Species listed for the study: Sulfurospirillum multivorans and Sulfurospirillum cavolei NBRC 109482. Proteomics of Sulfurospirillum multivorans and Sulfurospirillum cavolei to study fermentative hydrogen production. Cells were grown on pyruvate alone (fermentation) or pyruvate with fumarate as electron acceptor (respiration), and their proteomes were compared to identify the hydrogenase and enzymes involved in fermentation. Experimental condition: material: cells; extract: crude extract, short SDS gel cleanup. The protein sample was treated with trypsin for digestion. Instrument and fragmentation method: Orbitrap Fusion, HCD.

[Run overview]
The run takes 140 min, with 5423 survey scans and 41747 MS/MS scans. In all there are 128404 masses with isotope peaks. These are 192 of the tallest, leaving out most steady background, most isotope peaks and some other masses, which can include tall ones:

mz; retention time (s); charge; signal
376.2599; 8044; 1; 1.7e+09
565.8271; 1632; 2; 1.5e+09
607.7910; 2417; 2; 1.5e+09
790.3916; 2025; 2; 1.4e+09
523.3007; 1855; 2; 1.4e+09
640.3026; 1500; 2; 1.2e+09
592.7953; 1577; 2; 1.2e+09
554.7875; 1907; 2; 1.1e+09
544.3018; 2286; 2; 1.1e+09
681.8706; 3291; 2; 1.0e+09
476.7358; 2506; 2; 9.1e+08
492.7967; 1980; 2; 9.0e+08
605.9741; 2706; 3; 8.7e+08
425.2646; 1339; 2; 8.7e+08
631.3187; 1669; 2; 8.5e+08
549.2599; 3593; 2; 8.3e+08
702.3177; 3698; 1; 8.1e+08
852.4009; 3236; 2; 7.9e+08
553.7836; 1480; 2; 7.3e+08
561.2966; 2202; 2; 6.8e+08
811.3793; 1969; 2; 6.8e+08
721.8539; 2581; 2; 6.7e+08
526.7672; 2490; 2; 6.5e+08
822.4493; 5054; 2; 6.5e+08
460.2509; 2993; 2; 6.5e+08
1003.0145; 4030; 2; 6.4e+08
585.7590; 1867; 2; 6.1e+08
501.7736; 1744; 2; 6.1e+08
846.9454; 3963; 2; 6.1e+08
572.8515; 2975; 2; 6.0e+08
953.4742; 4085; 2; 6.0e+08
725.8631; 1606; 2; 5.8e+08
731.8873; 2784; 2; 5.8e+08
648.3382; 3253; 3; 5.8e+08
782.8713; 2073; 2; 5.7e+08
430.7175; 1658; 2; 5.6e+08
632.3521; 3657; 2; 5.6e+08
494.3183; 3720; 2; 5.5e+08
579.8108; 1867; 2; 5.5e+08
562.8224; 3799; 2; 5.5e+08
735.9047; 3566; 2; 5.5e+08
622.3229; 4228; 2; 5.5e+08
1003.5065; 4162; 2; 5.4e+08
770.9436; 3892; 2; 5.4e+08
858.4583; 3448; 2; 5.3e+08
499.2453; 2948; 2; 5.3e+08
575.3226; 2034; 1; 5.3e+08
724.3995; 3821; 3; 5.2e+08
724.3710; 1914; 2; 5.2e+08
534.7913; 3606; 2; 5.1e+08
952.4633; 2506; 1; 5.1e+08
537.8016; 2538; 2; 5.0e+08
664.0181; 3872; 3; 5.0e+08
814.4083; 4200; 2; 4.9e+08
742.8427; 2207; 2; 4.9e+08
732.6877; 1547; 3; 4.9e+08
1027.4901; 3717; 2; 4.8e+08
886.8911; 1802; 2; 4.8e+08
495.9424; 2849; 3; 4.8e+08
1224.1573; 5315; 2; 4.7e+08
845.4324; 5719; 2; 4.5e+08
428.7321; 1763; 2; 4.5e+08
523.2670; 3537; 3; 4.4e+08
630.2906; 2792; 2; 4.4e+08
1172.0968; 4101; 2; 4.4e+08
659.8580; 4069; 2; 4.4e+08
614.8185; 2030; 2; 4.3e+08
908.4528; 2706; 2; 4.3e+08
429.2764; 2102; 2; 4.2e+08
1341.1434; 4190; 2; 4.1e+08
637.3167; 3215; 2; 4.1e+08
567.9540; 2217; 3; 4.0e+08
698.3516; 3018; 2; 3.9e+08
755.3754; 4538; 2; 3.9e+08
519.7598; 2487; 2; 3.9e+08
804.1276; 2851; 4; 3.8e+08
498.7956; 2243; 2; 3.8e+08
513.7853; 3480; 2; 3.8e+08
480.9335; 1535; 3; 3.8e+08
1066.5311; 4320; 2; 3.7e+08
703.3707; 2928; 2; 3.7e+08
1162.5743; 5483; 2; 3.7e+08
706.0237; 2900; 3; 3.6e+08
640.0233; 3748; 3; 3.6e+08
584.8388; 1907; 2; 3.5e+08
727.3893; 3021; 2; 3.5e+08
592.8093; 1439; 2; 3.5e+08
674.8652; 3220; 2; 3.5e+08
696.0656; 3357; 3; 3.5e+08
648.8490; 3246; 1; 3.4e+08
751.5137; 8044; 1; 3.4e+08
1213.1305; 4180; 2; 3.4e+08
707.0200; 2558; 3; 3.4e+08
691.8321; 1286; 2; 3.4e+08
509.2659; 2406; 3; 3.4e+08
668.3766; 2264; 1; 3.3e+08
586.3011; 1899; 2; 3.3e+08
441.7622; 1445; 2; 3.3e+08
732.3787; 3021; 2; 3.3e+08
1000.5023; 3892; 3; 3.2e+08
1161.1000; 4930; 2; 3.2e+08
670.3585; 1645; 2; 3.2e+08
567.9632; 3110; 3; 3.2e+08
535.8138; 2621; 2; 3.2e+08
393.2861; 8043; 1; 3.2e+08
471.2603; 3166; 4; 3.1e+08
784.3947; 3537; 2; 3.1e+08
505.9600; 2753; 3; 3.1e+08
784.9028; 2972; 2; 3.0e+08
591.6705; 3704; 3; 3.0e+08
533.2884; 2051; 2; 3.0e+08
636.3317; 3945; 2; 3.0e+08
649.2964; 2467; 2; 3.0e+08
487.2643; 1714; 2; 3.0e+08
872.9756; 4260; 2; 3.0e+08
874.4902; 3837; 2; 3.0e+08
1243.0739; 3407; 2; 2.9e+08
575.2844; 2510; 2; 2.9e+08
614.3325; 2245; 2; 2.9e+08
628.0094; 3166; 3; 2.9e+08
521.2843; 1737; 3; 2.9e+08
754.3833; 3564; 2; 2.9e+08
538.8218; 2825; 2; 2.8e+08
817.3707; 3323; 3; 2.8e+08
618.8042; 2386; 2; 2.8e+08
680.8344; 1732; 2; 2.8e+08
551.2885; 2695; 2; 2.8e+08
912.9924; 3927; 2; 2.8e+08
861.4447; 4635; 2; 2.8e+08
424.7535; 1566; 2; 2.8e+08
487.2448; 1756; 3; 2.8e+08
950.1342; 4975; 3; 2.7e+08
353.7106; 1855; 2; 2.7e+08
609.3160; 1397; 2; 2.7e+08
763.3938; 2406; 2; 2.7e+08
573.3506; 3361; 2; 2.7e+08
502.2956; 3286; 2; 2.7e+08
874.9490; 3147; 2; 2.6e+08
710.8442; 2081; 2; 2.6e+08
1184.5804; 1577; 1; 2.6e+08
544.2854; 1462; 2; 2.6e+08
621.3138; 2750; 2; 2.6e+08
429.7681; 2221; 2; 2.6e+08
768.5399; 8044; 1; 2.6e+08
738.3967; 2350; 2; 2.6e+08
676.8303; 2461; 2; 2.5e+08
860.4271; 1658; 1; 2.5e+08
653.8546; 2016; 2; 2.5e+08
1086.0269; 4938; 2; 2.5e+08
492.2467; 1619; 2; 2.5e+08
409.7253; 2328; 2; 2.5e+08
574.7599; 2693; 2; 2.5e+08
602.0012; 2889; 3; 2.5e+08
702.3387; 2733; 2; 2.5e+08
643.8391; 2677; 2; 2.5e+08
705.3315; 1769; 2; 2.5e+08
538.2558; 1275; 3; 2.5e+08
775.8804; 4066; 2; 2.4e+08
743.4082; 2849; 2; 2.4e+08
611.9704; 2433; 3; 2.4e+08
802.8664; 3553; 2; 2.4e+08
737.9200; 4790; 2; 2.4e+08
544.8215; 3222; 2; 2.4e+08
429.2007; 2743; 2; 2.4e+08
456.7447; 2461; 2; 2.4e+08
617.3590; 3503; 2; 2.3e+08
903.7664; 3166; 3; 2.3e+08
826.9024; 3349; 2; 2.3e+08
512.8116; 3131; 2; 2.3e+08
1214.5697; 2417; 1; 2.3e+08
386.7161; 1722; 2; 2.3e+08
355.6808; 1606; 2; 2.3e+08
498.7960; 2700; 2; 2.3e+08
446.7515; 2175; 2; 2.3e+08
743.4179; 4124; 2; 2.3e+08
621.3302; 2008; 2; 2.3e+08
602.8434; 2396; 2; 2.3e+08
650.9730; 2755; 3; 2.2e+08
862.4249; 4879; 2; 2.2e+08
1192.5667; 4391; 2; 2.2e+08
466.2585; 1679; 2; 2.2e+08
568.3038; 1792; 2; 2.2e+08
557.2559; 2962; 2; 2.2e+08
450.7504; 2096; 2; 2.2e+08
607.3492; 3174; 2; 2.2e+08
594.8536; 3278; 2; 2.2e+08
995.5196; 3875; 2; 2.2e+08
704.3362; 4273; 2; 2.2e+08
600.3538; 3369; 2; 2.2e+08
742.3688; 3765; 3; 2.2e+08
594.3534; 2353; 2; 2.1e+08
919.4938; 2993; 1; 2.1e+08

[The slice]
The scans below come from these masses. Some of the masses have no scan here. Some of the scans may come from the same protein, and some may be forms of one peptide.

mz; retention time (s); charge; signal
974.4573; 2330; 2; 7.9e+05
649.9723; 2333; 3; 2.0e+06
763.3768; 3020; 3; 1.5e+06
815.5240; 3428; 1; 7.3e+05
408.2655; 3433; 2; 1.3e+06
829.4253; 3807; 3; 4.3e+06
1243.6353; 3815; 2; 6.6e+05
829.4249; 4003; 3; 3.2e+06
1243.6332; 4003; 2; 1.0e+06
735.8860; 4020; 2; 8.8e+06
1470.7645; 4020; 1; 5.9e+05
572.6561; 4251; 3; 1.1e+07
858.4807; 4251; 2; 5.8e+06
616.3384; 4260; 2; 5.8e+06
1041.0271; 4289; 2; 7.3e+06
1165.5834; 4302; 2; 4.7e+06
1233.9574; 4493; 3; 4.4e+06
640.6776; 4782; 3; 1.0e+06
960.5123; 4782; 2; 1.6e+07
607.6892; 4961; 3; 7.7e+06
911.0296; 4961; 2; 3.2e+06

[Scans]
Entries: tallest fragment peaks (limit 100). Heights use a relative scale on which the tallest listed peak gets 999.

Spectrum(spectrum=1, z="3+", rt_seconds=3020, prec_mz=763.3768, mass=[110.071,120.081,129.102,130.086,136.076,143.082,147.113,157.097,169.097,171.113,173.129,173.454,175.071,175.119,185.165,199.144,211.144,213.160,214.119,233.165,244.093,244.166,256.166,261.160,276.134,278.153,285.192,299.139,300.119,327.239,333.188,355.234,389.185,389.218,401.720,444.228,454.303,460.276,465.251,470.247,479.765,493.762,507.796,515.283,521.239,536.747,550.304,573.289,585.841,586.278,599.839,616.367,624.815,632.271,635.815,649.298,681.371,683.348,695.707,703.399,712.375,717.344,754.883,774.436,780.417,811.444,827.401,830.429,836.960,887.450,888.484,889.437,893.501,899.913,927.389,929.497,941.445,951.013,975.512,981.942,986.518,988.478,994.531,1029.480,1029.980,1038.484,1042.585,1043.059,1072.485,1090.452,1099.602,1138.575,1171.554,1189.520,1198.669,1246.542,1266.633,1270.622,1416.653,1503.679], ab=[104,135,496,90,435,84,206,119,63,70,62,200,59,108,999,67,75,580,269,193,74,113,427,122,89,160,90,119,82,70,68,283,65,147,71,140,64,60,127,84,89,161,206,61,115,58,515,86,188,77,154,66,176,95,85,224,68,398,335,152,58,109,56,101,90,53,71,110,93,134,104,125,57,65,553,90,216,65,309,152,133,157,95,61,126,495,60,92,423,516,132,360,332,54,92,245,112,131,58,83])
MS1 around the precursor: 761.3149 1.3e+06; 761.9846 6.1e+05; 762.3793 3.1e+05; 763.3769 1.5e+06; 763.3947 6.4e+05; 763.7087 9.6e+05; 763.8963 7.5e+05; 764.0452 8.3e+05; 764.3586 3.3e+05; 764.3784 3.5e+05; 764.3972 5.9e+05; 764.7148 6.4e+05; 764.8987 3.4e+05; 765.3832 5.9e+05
ID: LVLGQHHSGIGVYYDQNEMK
Confidence: 0.99
Peaks accounted for:
mz,ion
110.071,imm. H
129.102,y1-H2O
130.086,y1-NH3
136.076,imm. Y
147.113,y1
157.097,GV internal
171.113,LG internal
185.165,a2
213.160,b2
244.093,DQ internal
278.153,y2
389.185,y3-H2O
465.251,b9^2
521.239,y4
550.304,b11^2
599.839,b12^2
632.271,y5-NH3
649.298,y5
681.371,b13^2
927.389,y7
929.497,b9
981.942,y17^2
1029.480,y18-H2O^2
1029.980,y18-NH3^2
1038.484,y18^2
1042.585,b10
1090.452,y8
1099.602,b11
1189.520,y9
1198.669,b12
1246.542,y10
1416.653,y12
1503.679,y13

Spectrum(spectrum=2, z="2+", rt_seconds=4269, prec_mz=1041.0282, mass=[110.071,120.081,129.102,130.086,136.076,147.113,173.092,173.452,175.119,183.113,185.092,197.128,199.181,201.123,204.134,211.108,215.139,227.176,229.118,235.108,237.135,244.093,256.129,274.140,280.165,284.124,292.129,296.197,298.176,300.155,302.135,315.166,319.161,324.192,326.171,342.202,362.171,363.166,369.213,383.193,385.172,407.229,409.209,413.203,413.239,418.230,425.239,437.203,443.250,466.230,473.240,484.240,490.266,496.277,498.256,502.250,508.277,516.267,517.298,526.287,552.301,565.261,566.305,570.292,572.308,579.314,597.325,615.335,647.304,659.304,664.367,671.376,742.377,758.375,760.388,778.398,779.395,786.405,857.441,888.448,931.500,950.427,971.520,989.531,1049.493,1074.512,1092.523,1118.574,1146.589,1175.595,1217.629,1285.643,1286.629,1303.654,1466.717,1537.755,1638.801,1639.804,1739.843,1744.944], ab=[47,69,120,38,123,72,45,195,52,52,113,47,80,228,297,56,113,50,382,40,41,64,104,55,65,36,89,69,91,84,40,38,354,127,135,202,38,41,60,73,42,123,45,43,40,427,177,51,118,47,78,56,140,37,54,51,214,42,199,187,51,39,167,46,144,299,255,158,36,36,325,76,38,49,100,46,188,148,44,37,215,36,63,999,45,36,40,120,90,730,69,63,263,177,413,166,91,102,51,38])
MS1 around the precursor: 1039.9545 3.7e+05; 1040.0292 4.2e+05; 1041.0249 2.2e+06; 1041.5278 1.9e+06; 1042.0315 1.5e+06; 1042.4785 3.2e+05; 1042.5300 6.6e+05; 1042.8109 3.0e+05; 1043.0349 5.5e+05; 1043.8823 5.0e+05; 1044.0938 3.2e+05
ID: EVLTTAYQGEPLDFVVDGK
Confidence: 0.99
Peaks accounted for:
mz,ion
120.081,imm. F
129.102,y1-H2O
130.086,y1-NH3
136.076,imm. Y
147.113,y1
173.092,TA internal
197.128,LT-H2O internal
201.123,a2
204.134,y2
211.108,b2-H2O
215.139,LT internal
229.118,b2
235.108,AY internal
256.129,TTA-H2O internal
274.140,TTA internal
284.124,GEP internal
292.129,YQ internal
302.135,y3-NH3
319.161,y3
324.192,b3-H2O
326.171,PLD internal
342.202,b3
362.171,DFV internal
363.166,AYQ internal
418.230,y4
425.239,b4-H2O
437.203,TTAY internal
443.250,b4
473.240,PLDF internal
517.298,y5
526.287,b5-H2O
572.308,PLDFV internal
597.325,b6-H2O
615.335,b6
664.367,y6
671.376,PLDFVV internal
760.388,b7-H2O
778.398,b7
779.395,y7
888.448,b8-H2O
971.520,y9-H2O
989.531,y9
1074.512,b10-H2O
1092.523,b10
1118.574,y10
1175.595,y11
1285.643,b12-NH3
1286.629,y12-NH3
1303.654,y12
1466.717,y13
1537.755,y14
1638.801,y15
1639.804,y15 isotope
1739.843,y16

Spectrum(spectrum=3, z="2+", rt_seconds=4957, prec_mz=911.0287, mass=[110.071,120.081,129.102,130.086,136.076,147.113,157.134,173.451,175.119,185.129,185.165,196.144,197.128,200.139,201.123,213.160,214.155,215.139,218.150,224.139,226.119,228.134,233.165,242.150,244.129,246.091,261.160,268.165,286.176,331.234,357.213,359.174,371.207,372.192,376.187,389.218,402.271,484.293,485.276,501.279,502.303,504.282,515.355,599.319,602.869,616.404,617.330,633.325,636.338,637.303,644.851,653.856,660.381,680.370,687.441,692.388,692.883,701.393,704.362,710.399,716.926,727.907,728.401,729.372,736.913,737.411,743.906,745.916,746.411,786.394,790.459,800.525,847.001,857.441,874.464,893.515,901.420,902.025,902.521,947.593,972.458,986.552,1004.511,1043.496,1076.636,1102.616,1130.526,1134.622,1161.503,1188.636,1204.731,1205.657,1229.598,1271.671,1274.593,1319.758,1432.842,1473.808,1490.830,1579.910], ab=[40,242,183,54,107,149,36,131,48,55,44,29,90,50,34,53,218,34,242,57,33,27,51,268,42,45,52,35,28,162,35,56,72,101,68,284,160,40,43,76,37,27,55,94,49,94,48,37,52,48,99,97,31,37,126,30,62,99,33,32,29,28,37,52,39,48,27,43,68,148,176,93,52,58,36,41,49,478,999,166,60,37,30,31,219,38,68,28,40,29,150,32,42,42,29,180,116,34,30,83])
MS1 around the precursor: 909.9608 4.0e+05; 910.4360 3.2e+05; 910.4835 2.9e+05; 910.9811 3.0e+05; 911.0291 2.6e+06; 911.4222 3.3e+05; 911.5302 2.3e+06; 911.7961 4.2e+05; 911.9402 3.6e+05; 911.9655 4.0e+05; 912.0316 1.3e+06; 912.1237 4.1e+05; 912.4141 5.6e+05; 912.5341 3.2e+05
ID: QLFLDKEFLATLALAK
Confidence: 0.90
Other contenders: QLFLDKEFIATLALAK 0.05
The sequence fits with Ile and with Leu.
Peaks accounted for under the best match:
mz,ion
120.081,imm. F
129.102,y1-H2O
130.086,y1-NH3
147.113,y1
157.134,LA-CO internal
185.129,LA internal
197.128,TL-H2O internal
200.139,y2-H2O
201.123,y2-NH3
214.155,a2
215.139,TL internal
218.150,y2
224.139,b2-H2O
233.165,LF-CO internal
242.150,b2
244.129,DK internal
261.160,LF internal
268.165,LAT-H2O internal
286.176,LAT internal
331.234,y3
357.213,LDK internal
371.207,b3-H2O
372.192,b3-NH3
376.187,FLD internal
389.218,b3
402.271,y4
484.293,b4-H2O
485.276,b4-NH3
502.303,b4
504.282,FLDK internal
515.355,y5
599.319,b5-H2O
602.869,y11^2
616.404,y6
617.330,b5
644.851,b11-H2O^2
653.856,b11^2
660.381,y12^2
687.441,y7
701.393,b12-H2O^2
710.399,b12^2
716.926,y13^2
728.401,b6-NH3
736.913,b13-H2O^2
737.411,b13-NH3^2
745.916,b13^2
746.411,b13^2 isotope
790.459,y14^2
800.525,y8
847.001,y15^2
857.441,b7-NH3
874.464,b7
902.025,prec-H2O^2
902.521,prec-NH3^2
947.593,y9
1004.511,b8-NH3
1076.636,y10
1134.622,b9
1188.636,b10-NH3
1204.731,y11
1205.657,b10
1319.758,y12
1432.842,y13
1473.808,b13-NH3
1490.830,b13
1579.910,y14

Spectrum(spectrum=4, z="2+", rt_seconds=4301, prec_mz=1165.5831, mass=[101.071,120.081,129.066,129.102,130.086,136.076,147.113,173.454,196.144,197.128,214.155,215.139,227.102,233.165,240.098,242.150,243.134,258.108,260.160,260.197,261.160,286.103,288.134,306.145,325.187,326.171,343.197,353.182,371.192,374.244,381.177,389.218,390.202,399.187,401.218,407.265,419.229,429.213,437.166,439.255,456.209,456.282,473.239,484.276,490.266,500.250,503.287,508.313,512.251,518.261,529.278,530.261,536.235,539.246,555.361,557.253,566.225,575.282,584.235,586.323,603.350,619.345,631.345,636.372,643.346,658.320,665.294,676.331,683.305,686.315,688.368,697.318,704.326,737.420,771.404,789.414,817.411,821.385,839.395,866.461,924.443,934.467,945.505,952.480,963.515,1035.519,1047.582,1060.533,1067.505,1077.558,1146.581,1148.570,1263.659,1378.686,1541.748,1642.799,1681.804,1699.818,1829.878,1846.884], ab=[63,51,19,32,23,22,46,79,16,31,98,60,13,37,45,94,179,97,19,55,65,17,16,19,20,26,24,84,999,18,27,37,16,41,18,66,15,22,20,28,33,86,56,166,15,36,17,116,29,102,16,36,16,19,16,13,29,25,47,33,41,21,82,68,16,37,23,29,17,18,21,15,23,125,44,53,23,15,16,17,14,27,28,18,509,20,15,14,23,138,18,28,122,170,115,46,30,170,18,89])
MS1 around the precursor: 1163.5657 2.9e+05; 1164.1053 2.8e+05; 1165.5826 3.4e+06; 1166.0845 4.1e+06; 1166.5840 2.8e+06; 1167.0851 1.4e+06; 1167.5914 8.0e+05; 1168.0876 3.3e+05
ID: IEQIFGTYDVSNPETQTFLK
Confidence: 0.99
Peaks accounted for:
mz,ion
101.071,imm. Q
120.081,imm. F
129.102,y1-H2O
130.086,y1-NH3
136.076,imm. Y
147.113,y1
214.155,QI-CO internal
215.139,a2
227.102,PE internal
233.165,IF-CO internal
240.098,EQ-H2O internal
242.150,QI internal
243.134,b2
258.108,EQ internal
260.197,y2
261.160,IF internal
288.134,FGT-H2O internal
306.145,FGT internal
343.197,a3
353.182,b3-H2O
371.192,b3
389.218,QIF internal
407.265,y3
419.229,IFGT internal
437.166,GTYD internal
456.209,PETQ internal
456.282,a4
484.276,b4
490.266,QTFL internal
508.313,y4
518.261,EQIF internal
557.253,PETQT internal
603.350,a5
619.345,y5-NH3
631.345,b5
636.372,y5
688.368,b6
704.326,PETQTF internal
737.420,y6
771.404,b7-H2O
789.414,b7
866.461,y7
934.467,b8-H2O
945.505,y8-H2O
952.480,b8
963.515,y8
1035.519,y18-H2O^2
1060.533,y9-NH3
1067.505,b9
1077.558,y9
1146.581,y10-H2O
1148.570,b10-H2O
1263.659,y11
1378.686,y12
1541.748,y13
1642.799,y14
1681.804,y15-H2O
1699.818,y15
1846.884,y16

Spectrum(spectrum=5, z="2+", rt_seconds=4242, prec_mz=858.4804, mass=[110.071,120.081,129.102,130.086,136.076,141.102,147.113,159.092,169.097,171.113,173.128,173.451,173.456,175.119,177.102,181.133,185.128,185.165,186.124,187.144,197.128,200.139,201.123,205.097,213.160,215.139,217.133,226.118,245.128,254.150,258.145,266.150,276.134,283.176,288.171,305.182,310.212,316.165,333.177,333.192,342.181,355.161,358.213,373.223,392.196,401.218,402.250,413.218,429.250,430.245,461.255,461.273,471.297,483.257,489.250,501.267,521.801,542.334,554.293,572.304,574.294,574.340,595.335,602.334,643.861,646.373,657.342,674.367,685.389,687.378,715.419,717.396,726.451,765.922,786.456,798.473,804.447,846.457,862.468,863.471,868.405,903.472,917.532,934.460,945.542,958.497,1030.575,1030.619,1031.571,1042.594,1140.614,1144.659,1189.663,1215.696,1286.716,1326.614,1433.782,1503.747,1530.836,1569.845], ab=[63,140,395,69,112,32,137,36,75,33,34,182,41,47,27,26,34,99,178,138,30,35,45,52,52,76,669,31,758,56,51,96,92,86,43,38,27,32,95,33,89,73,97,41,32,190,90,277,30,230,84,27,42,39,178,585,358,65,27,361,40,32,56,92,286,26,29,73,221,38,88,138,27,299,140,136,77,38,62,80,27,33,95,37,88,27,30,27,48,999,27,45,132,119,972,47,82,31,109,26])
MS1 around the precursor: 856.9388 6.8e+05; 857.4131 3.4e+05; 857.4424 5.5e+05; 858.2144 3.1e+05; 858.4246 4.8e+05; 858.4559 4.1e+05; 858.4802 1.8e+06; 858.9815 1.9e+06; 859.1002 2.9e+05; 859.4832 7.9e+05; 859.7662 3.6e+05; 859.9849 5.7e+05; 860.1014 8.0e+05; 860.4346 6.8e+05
ID: GKPFPFPFIIAPAGEK
Confidence: 0.99
Peaks accounted for:
mz,ion
120.081,imm. F
129.102,y1-H2O
130.086,y1-NH3
147.113,y1
169.097,b2-NH3
185.128,IA internal
186.124,b2
217.133,PF-CO internal
226.118,PAG internal
245.128,PF internal
258.145,y2-H2O
266.150,b3-NH3
283.176,b3
333.177,y3
342.181,PFP internal
355.161,PAGE internal
358.213,PFI internal
373.223,KPF internal
392.196,FPF internal
402.250,a4
413.218,b4-NH3
430.245,b4
471.297,PFII internal
483.257,y5-H2O
489.250,PFPF internal
501.267,y5
521.801,y10^2
542.334,PFIIA internal
554.293,y6-H2O
572.304,y6
595.335,y11^2
602.334,PFPFI internal
643.861,y12^2
646.373,a6
657.342,b6-NH3
674.367,b6
685.389,y7
715.419,PFPFII internal
717.396,y13^2
765.922,y14^2
798.473,y8
945.542,y9
1031.571,b9
1042.594,y10
1144.659,b10
1189.663,y11
1215.696,b11
1286.716,y12
1433.782,y13
1530.836,y14
1569.845,b15

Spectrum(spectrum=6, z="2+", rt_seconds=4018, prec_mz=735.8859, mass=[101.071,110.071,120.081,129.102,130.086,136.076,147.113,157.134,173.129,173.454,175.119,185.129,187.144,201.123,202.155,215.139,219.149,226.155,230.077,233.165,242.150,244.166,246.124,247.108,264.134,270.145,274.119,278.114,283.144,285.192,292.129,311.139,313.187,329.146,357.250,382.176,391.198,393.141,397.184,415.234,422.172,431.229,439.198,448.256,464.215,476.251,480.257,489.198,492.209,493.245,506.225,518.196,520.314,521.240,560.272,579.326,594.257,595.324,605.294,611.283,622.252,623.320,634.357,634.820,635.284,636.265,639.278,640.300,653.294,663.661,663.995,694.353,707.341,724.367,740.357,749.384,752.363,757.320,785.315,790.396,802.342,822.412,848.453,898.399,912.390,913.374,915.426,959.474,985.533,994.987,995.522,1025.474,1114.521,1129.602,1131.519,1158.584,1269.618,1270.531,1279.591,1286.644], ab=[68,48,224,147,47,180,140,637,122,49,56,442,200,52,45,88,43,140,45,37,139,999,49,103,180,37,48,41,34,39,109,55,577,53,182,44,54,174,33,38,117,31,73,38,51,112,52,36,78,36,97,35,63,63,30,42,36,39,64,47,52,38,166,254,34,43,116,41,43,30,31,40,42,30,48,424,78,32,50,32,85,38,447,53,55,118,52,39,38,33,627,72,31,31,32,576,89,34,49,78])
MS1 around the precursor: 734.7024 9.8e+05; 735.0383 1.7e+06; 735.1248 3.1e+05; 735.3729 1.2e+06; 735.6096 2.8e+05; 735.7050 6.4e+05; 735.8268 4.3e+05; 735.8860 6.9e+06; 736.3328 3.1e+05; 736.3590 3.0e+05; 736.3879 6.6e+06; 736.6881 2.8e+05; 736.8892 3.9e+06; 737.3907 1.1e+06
ID: ALQYFVDNYLPK
Confidence: 0.99
Peaks accounted for:
mz,ion
101.071,imm. Q
120.081,imm. F
129.102,y1-H2O
130.086,y1-NH3
136.076,imm. Y
147.113,y1
157.134,a2
185.129,b2
226.155,y2-H2O
230.077,DN internal
242.150,LQ internal
244.166,y2
264.134,QY-CO internal
278.114,NY internal
283.144,YF-CO internal
285.192,a3
292.129,QY internal
311.139,YF internal
313.187,b3
329.146,VDN internal
357.250,y3
391.198,NYL internal
393.141,DNY internal
439.198,QYF internal
448.256,a4
476.251,b4
492.209,VDNY internal
506.225,DNYL internal
520.314,y4
595.324,a5
623.320,b5
634.357,y5
634.820,y10-H2O^2
749.384,y6
848.453,y7
995.522,y8
1114.521,b9
1158.584,y9
1269.618,y10-NH3
1286.644,y10

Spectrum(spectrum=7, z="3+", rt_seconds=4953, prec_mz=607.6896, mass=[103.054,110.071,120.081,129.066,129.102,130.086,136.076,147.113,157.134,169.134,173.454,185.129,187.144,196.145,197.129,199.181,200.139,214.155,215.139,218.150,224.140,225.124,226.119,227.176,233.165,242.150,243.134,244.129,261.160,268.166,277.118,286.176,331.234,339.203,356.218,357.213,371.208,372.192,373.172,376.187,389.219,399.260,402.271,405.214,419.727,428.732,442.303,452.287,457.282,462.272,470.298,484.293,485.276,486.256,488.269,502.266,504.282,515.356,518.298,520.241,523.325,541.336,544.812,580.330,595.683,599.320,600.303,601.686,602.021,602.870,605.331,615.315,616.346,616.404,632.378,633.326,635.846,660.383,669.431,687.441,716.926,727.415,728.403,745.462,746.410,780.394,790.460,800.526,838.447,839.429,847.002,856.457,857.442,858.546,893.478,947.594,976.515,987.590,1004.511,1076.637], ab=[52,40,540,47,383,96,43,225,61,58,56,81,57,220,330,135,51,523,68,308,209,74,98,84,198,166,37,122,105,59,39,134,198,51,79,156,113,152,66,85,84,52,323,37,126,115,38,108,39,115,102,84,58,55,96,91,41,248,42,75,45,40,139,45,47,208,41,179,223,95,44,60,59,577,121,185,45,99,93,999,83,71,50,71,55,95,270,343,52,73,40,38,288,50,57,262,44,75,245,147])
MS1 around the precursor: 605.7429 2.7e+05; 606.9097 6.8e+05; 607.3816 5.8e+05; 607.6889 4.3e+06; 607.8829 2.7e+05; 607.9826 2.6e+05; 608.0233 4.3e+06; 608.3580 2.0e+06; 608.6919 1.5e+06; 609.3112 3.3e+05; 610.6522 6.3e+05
The same neutral mass as scan 3, in a different charge state and at about the same time. Recurring here: that scan's y8, y9, y10, y11^2, y12^2, y13^2, y14^2 and y15^2.
ID: QLFLDKEFLATLALAK
Confidence: 0.90
Other contenders: QLFLDKEFIATLALAK 0.05
The sequence fits with Ile and with Leu.
Peaks accounted for under the best match:
mz,ion
120.081,imm. F
129.102,y1-H2O
130.086,y1-NH3
147.113,y1
157.134,LA-CO internal
185.129,LA internal
187.144,TL-CO internal
197.129,TL-H2O internal
200.139,y2-H2O
214.155,a2
215.139,TL internal
218.150,y2
224.140,b2-H2O
225.124,b2-NH3
233.165,LF-CO internal
242.150,b2
244.129,DK internal
261.160,LF internal
268.166,LAT-H2O internal
277.118,EF internal
286.176,LAT internal
331.234,y3
357.213,LDK internal
371.208,b3-H2O
372.192,b3-NH3
373.172,DKE internal
376.187,FLD internal
389.219,b3
399.260,LATL internal
402.271,y4
405.214,KEF internal
428.732,b7-H2O^2
484.293,b4-H2O
485.276,b4-NH3
486.256,LDKE internal
502.266,b8-H2O^2
504.282,FLDK internal
515.356,y5
518.298,KEFL internal
520.241,DKEF internal
599.320,b5-H2O
600.303,b5-NH3
601.686,prec-H2O^3
602.021,prec-NH3^3
602.870,y11^2
616.404,y6
660.383,y12^2
669.431,y7-H2O
687.441,y7
716.926,y13^2
727.415,b6-H2O
728.403,b6-NH3
790.460,y14^2
800.526,y8
847.002,y15^2
856.457,b7-H2O
857.442,b7-NH3
947.594,y9
1004.511,b8-NH3
1076.637,y10

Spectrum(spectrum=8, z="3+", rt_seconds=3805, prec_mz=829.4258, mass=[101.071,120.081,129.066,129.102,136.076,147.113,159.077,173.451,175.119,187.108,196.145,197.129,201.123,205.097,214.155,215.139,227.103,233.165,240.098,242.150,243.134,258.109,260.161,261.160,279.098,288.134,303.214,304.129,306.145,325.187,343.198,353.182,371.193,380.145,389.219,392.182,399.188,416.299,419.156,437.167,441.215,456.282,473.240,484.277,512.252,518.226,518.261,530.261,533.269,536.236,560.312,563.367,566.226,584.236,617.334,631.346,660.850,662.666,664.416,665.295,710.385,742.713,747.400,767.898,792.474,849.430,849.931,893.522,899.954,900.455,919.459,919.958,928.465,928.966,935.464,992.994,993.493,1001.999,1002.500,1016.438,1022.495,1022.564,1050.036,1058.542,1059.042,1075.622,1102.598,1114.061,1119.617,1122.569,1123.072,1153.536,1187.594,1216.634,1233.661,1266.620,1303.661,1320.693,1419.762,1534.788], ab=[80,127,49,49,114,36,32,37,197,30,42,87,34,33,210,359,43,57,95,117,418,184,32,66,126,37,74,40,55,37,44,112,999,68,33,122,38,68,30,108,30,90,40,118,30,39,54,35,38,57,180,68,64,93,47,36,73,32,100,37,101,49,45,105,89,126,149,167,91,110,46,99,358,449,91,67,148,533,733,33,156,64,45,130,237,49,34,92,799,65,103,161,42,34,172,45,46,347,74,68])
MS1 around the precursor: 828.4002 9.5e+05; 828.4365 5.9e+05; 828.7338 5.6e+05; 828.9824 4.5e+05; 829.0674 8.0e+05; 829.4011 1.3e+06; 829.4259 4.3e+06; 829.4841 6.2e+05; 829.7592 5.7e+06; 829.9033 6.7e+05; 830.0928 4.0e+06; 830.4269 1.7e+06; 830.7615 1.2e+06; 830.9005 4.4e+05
Compared with scan 4, the neutral mass is about 156.10 Da heavier. Recurring here: scan 4's b2, b3, b4 and b5. Shifted by that mass: that scan's y1 to 303.214 (y2 here), y2 to 416.299 (y3 here), y3 to 563.367 (y4 here), y4 to 664.416 (y5 here), y5 to 792.474 (y6 here).
ID: IEQIFGTYDVSNPETQTFLKR
Confidence: 0.99
Peaks accounted for:
mz,ion
101.071,imm. Q
120.081,imm. F
136.076,imm. Y
159.077,GT internal
175.119,y1
187.108,VS internal
205.097,FG internal
214.155,QI-CO internal
215.139,a2
227.103,PE internal
233.165,IF-CO internal
240.098,EQ-H2O internal
242.150,QI internal
243.134,b2
258.109,EQ internal
261.160,IF internal
288.134,FGT-H2O internal
303.214,y2
306.145,FGT internal
343.198,a3
353.182,b3-H2O
371.193,b3
380.145,TYD internal
389.219,QIF internal
416.299,y3
437.167,GTYD internal
456.282,a4
484.277,b4
518.261,EQIF internal
560.312,y9^2
563.367,y4
617.334,y10^2
631.346,b5
660.850,y11^2
664.416,y5
710.385,y12^2
767.898,y13^2
792.474,y6
849.430,y14^2
849.931,y14^2 isotope
893.522,y7
899.954,y15^2
900.455,y15^2 isotope
919.459,y16-H2O^2
919.958,y16-NH3^2
928.465,y16^2
928.966,y16^2 isotope
992.994,y17-H2O^2
993.493,y17-NH3^2
1001.999,y17^2
1002.500,y17^2 isotope
1022.564,y8
1050.036,y18-NH3^2
1058.542,y18^2
1059.042,y18^2 isotope
1102.598,y9-NH3
1114.061,y19-NH3^2
1119.617,y9
1122.569,y19^2
1123.072,y19^2 isotope
1216.634,y10-NH3
1233.661,y10
1303.661,y11-NH3
1320.693,y11
1419.762,y12
1534.788,y13
Likely interfering peptide: YDIIMSGMTITQER/2 at m/z 829.40, with b2 279.098, b3 392.182, y4 533.269, y6 747.400, y8 935.464, y9 1022.495, y10 1153.536, y11 1266.620

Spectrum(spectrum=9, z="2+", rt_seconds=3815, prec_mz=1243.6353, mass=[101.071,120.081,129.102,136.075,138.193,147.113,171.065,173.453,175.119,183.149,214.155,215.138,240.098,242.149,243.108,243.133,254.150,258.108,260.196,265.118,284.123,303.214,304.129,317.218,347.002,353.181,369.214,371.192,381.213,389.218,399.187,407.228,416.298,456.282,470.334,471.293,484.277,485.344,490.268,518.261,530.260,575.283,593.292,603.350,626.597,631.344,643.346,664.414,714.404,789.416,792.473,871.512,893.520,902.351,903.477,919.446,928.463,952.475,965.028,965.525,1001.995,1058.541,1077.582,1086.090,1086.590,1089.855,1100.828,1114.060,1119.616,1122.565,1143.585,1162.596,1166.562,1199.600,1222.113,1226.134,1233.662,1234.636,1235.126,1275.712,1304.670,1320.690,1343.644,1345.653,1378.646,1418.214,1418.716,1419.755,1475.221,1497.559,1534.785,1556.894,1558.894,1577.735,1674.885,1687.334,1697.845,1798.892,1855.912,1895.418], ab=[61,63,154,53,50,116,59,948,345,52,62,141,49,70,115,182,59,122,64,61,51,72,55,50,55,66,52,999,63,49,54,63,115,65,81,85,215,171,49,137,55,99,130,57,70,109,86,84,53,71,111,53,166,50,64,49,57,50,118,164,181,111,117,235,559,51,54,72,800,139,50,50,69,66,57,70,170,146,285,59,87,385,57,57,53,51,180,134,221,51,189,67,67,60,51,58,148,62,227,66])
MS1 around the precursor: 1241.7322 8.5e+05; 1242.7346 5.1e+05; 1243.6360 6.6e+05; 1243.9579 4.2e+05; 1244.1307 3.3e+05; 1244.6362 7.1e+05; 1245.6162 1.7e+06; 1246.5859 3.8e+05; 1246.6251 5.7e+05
The same neutral mass as scan 8, at another charge and at about the same time. The peaks in common include scan 8's y10, y11, y12, y13, y16^2, y17^2, y18^2 and y19^2.
ID: IEQIFGTYDVSNPETQTFLKR
Confidence: 0.99
Peaks accounted for:
mz,ion
101.071,imm. Q
120.081,imm. F
136.075,imm. Y
175.119,y1
214.155,QI-CO internal
215.138,a2
240.098,EQ-H2O internal
242.149,QI internal
243.133,b2
258.108,EQ internal
265.118,TY internal
303.214,y2
353.181,b3-H2O
371.192,b3
389.218,QIF internal
416.298,y3
456.282,a4
484.277,b4
490.268,QTFL internal
518.261,EQIF internal
603.350,a5
631.344,b5
664.414,y5
789.416,b7
792.473,y6
893.520,y7
928.463,y16^2
952.475,b8
1001.995,y17^2
1058.541,y18^2
1114.060,y19-NH3^2
1119.616,y9
1122.565,y19^2
1166.562,b10
1233.662,y10
1234.636,prec-H2O^2
1235.126,prec-NH3^2
1320.690,y11
1419.755,y12
1534.785,y13
1697.845,y14
1798.892,y15
1855.912,y16

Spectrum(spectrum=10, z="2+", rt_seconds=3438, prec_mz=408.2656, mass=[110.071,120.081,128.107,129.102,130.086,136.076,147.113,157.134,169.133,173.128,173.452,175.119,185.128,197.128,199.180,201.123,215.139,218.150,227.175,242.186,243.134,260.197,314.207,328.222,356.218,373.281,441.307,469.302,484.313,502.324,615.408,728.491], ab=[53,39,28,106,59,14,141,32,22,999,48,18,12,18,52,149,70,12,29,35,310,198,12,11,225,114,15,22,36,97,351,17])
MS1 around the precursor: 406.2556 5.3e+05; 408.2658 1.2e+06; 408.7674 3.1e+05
ID: SLLEILK
Confidence: 0.99
Peaks accounted for:
mz,ion
129.102,y1-H2O
130.086,y1-NH3
147.113,y1
173.128,a2
199.180,LL-CO internal
201.123,b2
215.139,LE-CO internal
227.175,LL internal
242.186,y2-H2O
243.134,LE internal
260.197,y2
314.207,b3
356.218,LLE internal
373.281,y3
469.302,LLEI internal
484.313,y4-H2O
502.324,y4
615.408,y5
728.491,y6

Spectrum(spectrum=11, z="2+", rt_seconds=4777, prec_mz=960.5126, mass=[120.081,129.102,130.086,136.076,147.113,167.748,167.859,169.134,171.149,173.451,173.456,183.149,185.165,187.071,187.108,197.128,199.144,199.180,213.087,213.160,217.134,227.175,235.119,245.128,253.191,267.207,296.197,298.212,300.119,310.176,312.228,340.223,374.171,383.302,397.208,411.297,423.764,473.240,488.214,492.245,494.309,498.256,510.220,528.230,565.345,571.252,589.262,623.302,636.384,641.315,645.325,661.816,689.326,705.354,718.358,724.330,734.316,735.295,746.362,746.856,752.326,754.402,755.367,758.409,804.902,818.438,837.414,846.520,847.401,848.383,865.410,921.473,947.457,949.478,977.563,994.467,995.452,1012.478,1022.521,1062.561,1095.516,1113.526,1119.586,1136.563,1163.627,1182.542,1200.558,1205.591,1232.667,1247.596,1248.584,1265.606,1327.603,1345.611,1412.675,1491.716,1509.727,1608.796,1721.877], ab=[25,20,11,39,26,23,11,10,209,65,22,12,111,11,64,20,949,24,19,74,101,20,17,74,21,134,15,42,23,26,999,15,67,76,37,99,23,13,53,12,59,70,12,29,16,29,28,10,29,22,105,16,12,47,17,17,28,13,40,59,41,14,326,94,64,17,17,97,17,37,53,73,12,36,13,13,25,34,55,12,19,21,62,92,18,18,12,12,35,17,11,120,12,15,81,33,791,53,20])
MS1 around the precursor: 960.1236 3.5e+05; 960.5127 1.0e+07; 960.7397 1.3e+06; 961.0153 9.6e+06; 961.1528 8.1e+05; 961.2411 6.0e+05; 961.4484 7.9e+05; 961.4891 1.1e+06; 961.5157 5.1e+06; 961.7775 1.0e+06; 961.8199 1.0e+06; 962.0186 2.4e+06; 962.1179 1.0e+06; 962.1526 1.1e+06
ID: VVIVPFENTYLFTSYK
Confidence: 0.99
Peaks accounted for:
mz,ion
120.081,imm. F
129.102,y1-H2O
130.086,y1-NH3
136.076,imm. Y
147.113,y1
169.134,VP-CO internal
171.149,a2
185.165,VI-CO internal
197.128,VP internal
199.144,b2
213.160,VI internal
217.134,PF-CO internal
245.128,PF internal
310.176,y2
312.228,b3
374.171,PFE internal
383.302,a4
397.208,y3
411.297,b4
473.240,VPFE internal
488.214,PFEN internal
492.245,NTYL internal
498.256,y4
589.262,PFENT internal
645.325,y5
746.362,y12-H2O^2
746.856,y12-NH3^2
752.326,PFENTY internal
755.367,y12^2
758.409,y6
804.902,y13^2
921.473,y7
1022.521,y8
1136.563,y9
1247.596,y10-H2O
1248.584,y10-NH3
1265.606,y10
1412.675,y11
1491.716,y12-H2O
1509.727,y12
1608.796,y13
1721.877,y14
Likely interfering peptide: AFQDNLLGIMLPASTSSR/2 at m/z 961.00, with b6 689.326, y7 705.354, y8 818.438, y9 949.478, y10 1062.561, y11 1119.586, y12 1232.667

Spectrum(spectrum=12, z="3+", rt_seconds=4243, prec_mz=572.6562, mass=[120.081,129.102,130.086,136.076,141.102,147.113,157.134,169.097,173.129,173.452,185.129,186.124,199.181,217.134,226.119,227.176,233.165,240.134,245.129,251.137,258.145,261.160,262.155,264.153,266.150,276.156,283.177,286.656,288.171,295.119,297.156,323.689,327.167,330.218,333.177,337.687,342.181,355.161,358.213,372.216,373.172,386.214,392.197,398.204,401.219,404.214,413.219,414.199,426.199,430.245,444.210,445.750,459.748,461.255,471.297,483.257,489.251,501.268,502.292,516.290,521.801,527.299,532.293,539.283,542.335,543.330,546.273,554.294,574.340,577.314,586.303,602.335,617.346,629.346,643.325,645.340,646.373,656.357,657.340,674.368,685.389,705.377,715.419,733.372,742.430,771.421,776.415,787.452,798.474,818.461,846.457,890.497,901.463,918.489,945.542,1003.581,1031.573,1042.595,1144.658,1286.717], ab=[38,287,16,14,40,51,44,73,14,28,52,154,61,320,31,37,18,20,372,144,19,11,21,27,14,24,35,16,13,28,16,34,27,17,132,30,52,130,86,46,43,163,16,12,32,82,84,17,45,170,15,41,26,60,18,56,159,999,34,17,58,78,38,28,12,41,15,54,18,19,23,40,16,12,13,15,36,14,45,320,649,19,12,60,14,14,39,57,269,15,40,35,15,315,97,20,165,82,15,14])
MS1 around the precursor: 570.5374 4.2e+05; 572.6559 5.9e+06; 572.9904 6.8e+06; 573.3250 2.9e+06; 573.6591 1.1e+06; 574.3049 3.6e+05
Same neutral mass as scan 5, in a different charge state and at about the same time. The peaks in common include scan 5's y3, y5, y7, y8, y9, y10, y10^2 and y12.
ID: GKPFPFPFIIAPAGEK
Confidence: 0.99
Peaks accounted for:
mz,ion
120.081,imm. F
129.102,y1-H2O
130.086,y1-NH3
147.113,y1
157.134,IA-CO internal
169.097,b2-NH3
185.129,IA internal
186.124,b2
199.181,II-CO internal
217.134,PF-CO internal
226.119,PAG internal
227.176,II internal
233.165,FI-CO internal
240.134,APA internal
245.129,PF internal
251.137,y5^2
258.145,y2-H2O
261.160,FI internal
264.153,b5^2
266.150,b3-NH3
276.156,y2
283.177,b3
286.656,y6^2
297.156,APAG internal
333.177,y3
337.687,b6^2
342.181,PFP internal
355.161,PAGE internal
358.213,PFI internal
386.214,b7^2
392.197,FPF internal
404.214,y4
413.219,b4-NH3
430.245,b4
459.748,b8^2
471.297,PFII internal
483.257,y5-H2O
489.251,PFPF internal
501.268,y5
516.290,b9^2
521.801,y10^2
527.299,b5
542.335,PFIIA internal
554.294,y6-H2O
586.303,PFPFP internal
602.335,PFPFI internal
646.373,a6
656.357,b6-H2O
657.340,b6-NH3
674.368,b6
685.389,y7
715.419,PFPFII internal
733.372,PFPFPF internal
771.421,b7
798.474,y8
890.497,a8
901.463,b8-NH3
918.489,b8
945.542,y9
1003.581,a9
1031.573,b9
1042.595,y10
1144.658,b10
1286.717,y12

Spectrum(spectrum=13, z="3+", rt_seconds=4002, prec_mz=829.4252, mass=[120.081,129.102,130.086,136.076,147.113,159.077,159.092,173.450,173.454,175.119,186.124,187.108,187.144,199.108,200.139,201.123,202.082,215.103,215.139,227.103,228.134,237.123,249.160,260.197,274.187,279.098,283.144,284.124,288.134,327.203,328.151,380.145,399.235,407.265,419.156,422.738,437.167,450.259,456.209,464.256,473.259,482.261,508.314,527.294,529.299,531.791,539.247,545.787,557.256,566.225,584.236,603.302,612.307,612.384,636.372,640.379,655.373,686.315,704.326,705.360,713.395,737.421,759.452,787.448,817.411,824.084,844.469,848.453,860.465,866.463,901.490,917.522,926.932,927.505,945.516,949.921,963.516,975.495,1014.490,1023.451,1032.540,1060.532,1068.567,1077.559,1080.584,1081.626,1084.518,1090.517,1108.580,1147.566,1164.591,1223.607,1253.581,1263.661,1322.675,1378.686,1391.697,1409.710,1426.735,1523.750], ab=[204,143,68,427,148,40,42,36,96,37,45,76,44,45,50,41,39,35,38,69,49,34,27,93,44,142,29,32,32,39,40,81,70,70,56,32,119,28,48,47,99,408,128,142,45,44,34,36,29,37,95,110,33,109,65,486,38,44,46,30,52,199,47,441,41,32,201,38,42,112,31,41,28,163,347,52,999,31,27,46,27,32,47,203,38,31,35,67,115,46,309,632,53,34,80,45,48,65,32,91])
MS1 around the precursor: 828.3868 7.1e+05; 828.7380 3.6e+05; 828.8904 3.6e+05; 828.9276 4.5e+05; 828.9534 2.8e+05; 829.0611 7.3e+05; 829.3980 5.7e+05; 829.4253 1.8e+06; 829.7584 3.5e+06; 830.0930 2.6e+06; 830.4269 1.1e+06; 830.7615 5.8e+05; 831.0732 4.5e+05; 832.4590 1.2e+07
Compared with scan 4, the neutral mass is about 156.10 Da heavier. Shared peaks include that scan's y4, y5, y6, y7, y8, y9, y11 and y12. Moved by the same mass: that scan's b2 to 399.235 (b3 here), b3 to 527.294 (b4 here), b4 to 640.379 (b5 here), b5 to 787.448 (b6 here), b6 to 844.469 (b7 here).
ID: RIEQIFGTYDVSNPETQTFLK
Confidence: 0.99
Peaks accounted for:
mz,ion
120.081,imm. F
129.102,y1-H2O
130.086,y1-NH3
136.076,imm. Y
147.113,y1
159.077,GT internal
187.108,VS internal
199.108,PE-CO internal
202.082,SN internal
215.103,DV internal
227.103,PE internal
260.197,y2
279.098,YD internal
328.151,PET internal
380.145,TYD internal
399.235,b3
407.265,y3
422.738,b7^2
437.167,GTYD internal
456.209,PETQ internal
464.256,b8-H2O^2
473.259,b8^2
482.261,y8^2
508.314,y4
527.294,b4
545.787,b9-H2O^2
557.256,PETQT internal
603.302,b10-H2O^2
612.307,b10^2
612.384,a5
636.372,y5
640.379,b5
704.326,PETQTF internal
705.360,b12^2
737.421,y6
759.452,a6
787.448,b6
844.469,b7
848.453,y7-H2O
866.463,y7
917.522,a8
927.505,b8-H2O
945.516,b8
963.516,y8
1060.532,y9-NH3
1077.559,y9
1080.584,a9
1108.580,b9
1147.566,y10-NH3
1164.591,y10
1223.607,b10
1263.661,y11
1322.675,b11
1378.686,y12
1391.697,b12-H2O
1409.710,b12
1523.750,b13

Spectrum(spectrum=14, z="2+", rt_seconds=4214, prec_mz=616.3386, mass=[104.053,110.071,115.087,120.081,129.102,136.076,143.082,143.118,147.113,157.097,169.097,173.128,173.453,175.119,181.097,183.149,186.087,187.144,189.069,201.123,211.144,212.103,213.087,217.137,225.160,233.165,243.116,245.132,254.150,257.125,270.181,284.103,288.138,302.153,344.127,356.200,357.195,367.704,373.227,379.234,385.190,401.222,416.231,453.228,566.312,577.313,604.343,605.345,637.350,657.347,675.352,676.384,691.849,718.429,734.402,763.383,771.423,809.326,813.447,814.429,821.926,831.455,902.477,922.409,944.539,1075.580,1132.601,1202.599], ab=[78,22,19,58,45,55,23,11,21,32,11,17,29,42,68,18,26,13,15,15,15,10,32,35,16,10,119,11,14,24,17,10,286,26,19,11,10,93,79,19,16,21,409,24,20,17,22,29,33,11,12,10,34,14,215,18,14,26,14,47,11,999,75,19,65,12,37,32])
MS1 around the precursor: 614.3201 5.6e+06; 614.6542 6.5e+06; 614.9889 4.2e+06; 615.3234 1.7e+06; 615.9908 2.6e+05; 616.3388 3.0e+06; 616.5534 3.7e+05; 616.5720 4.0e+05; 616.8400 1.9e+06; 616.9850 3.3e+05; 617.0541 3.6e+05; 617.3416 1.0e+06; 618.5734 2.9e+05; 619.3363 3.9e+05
ID: VGMLPPAIFMR
Confidence: 0.99
Peaks accounted for:
mz,ion
104.053,imm. M
120.081,imm. F
129.102,a2
157.097,b2
169.097,PA internal
175.119,y1
183.149,LP-CO internal
189.069,GM internal
211.144,LP internal
217.137,ML-CO internal
245.132,ML internal
288.138,b3
302.153,GML internal
367.704,y6^2
373.227,a4
379.234,LPPA internal
401.222,b4
416.231,y7^2
453.228,y3
566.312,y4
577.313,b6-H2O
637.350,y5
657.347,PPAIFM internal
734.402,y6
814.429,y7-NH3
831.455,y7
944.539,y8
1075.580,y9
1132.601,y10

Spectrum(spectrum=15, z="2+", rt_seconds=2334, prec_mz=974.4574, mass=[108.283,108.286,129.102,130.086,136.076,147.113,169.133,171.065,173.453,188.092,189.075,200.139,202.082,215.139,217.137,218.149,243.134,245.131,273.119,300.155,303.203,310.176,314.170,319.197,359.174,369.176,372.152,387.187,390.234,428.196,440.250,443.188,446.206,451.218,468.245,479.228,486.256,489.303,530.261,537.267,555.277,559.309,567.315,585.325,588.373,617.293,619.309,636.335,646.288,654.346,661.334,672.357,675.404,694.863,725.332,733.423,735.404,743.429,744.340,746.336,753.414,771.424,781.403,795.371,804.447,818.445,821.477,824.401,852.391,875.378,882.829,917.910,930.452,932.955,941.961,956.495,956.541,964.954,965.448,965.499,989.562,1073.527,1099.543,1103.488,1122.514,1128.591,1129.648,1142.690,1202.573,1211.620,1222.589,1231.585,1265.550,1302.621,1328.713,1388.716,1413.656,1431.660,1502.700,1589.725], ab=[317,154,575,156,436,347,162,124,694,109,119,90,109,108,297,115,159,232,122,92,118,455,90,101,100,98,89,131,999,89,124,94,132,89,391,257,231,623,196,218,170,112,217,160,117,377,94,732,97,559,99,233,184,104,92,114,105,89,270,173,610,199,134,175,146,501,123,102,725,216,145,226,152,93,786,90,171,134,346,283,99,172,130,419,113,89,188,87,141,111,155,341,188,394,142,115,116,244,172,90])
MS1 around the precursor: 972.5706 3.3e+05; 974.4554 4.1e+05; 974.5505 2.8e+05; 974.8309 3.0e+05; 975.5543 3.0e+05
ID: LMNSAEAKEVEESGYYK
Confidence: 0.99
Peaks accounted for:
mz,ion
129.102,y1-H2O
130.086,y1-NH3
136.076,imm. Y
147.113,y1
217.137,a2
245.131,b2
273.119,NSA internal
310.176,y2
359.174,b3
428.196,b4-H2O
446.206,b4
486.256,KEVE internal
530.261,y4
537.267,b10^2
617.293,y5
646.288,b6
746.336,y6
795.371,y14^2
852.391,y15^2
875.378,y7
917.910,y16^2
965.448,prec-H2O^2
1073.527,b10
1103.488,y9
1202.573,b11
1231.585,y10
1302.621,y11
1413.656,y12-H2O
1431.660,y12
1502.700,y13
1589.725,y14

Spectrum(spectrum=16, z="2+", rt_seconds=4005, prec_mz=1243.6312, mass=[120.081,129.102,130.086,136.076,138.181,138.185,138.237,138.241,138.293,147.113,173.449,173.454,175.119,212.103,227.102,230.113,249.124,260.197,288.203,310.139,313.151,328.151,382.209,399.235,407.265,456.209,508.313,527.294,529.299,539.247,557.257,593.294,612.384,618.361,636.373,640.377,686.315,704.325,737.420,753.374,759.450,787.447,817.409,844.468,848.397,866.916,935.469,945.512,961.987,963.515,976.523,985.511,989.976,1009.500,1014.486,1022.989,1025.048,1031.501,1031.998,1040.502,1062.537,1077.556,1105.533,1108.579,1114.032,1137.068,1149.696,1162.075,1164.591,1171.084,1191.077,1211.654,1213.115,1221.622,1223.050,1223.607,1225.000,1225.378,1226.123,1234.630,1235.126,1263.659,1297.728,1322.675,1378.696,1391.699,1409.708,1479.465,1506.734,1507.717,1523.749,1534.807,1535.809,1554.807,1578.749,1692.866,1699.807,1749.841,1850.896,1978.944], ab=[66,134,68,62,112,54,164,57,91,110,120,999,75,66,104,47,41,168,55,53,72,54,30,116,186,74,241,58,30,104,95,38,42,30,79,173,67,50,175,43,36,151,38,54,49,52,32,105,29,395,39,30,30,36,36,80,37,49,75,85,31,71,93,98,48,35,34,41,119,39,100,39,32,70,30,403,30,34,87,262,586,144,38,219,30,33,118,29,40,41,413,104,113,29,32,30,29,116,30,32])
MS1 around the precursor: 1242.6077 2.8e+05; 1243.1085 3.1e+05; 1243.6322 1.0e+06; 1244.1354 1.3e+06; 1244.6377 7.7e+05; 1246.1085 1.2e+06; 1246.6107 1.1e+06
Same neutral mass as scan 13, at another charge and at about the same time. The peaks in common include scan 13's y4, y5, y6, y8, y9, y10, y11 and y12.
ID: RIEQIFGTYDVSNPETQTFLK
Confidence: 0.99
Peaks accounted for:
mz,ion
120.081,imm. F
129.102,y1-H2O
130.086,y1-NH3
136.076,imm. Y
147.113,y1
212.103,NP internal
227.102,PE internal
230.113,TQ internal
249.124,TF internal
260.197,y2
310.139,PET-H2O internal
328.151,PET internal
382.209,b3-NH3
399.235,b3
407.265,y3
456.209,PETQ internal
508.313,y4
527.294,b4
557.257,PETQT internal
612.384,a5
618.361,y5-H2O
636.373,y5
640.377,b5
704.325,PETQTF internal
737.420,y6
753.374,b13-H2O^2
759.450,a6
787.447,b6
844.468,b7
866.916,b15-NH3^2
945.512,b8
963.515,y8
989.976,b17^2
1031.501,b18-H2O^2
1031.998,b18-NH3^2
1040.502,b18^2
1077.556,y9
1105.533,b19-NH3^2
1108.579,b9
1114.032,b19^2
1162.075,b20-NH3^2
1164.591,y10
1223.607,b10
1234.630,prec-H2O^2
1235.126,prec-NH3^2
1263.659,y11
1322.675,b11
1378.696,y12
1391.699,b12-H2O
1409.708,b12
1506.734,b13-NH3
1523.749,b13
1699.807,y15
1749.841,b15
1850.896,b16
1978.944,b17

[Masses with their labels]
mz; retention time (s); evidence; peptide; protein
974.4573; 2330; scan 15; LMNSAEAKEVEESGYYK; Sulfate adenylyltransferase (A0AA86AN11)
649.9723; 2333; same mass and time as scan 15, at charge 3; LMNSAEAKEVEESGYYK; Sulfate adenylyltransferase (A0AA86AN11)
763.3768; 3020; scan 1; LVLGQHHSGIGVYYDQNEMK; Sulfate adenylyltransferase (A0AA86AN11)
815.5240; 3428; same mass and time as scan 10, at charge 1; SLLEILK; Sulfate adenylyltransferase (A0AA86AN11)
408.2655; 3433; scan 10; SLLEILK; Sulfate adenylyltransferase (A0AA86AN11)
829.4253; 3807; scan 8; IEQIFGTYDVSNPETQTFLKR; Sulfate adenylyltransferase (A0AA86AN11)
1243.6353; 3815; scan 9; IEQIFGTYDVSNPETQTFLKR; Sulfate adenylyltransferase (A0AA86AN11)
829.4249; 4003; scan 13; RIEQIFGTYDVSNPETQTFLK; Sulfate adenylyltransferase (A0AA86AN11)
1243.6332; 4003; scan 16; RIEQIFGTYDVSNPETQTFLK; Sulfate adenylyltransferase (A0AA86AN11)
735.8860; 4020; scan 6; ALQYFVDNYLPK; Sulfate adenylyltransferase (A0AA86AN11)
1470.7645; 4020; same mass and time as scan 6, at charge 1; ALQYFVDNYLPK; Sulfate adenylyltransferase (A0AA86AN11)
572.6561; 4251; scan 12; GKPFPFPFIIAPAGEK; Sulfate adenylyltransferase (A0AA86AN11)
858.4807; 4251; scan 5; GKPFPFPFIIAPAGEK; Sulfate adenylyltransferase (A0AA86AN11)
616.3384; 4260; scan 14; VGMLPPAIFMR; Sulfate adenylyltransferase (A0AA86AN11)
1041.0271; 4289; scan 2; EVLTTAYQGEPLDFVVDGK; Sulfate adenylyltransferase (A0AA86AN11)
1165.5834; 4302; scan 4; IEQIFGTYDVSNPETQTFLK; Sulfate adenylyltransferase (A0AA86AN11)
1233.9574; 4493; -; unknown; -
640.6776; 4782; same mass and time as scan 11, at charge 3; VVIVPFENTYLFTSYK; Sulfate adenylyltransferase (A0AA86AN11)
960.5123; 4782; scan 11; VVIVPFENTYLFTSYK; Sulfate adenylyltransferase (A0AA86AN11)
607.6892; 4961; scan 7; QLFLDKEFLATLALAK; Sulfate adenylyltransferase (A0AA86AN11)
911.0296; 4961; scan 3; QLFLDKEFLATLALAK; Sulfate adenylyltransferase (A0AA86AN11)

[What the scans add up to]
- Scans 1, 2, 3, 4, 5, 6, 7, 8, 9, 10, 11, 12, 13, 14, 15 and 16: 12 peptides of Sulfate adenylyltransferase (SMUL_2405, A0AA86AN11). These scans cover residues 10-25, 35-67, 70-88, 106-127, 212-223, 226-241, 258-277 and 325-342 of its 397 residues.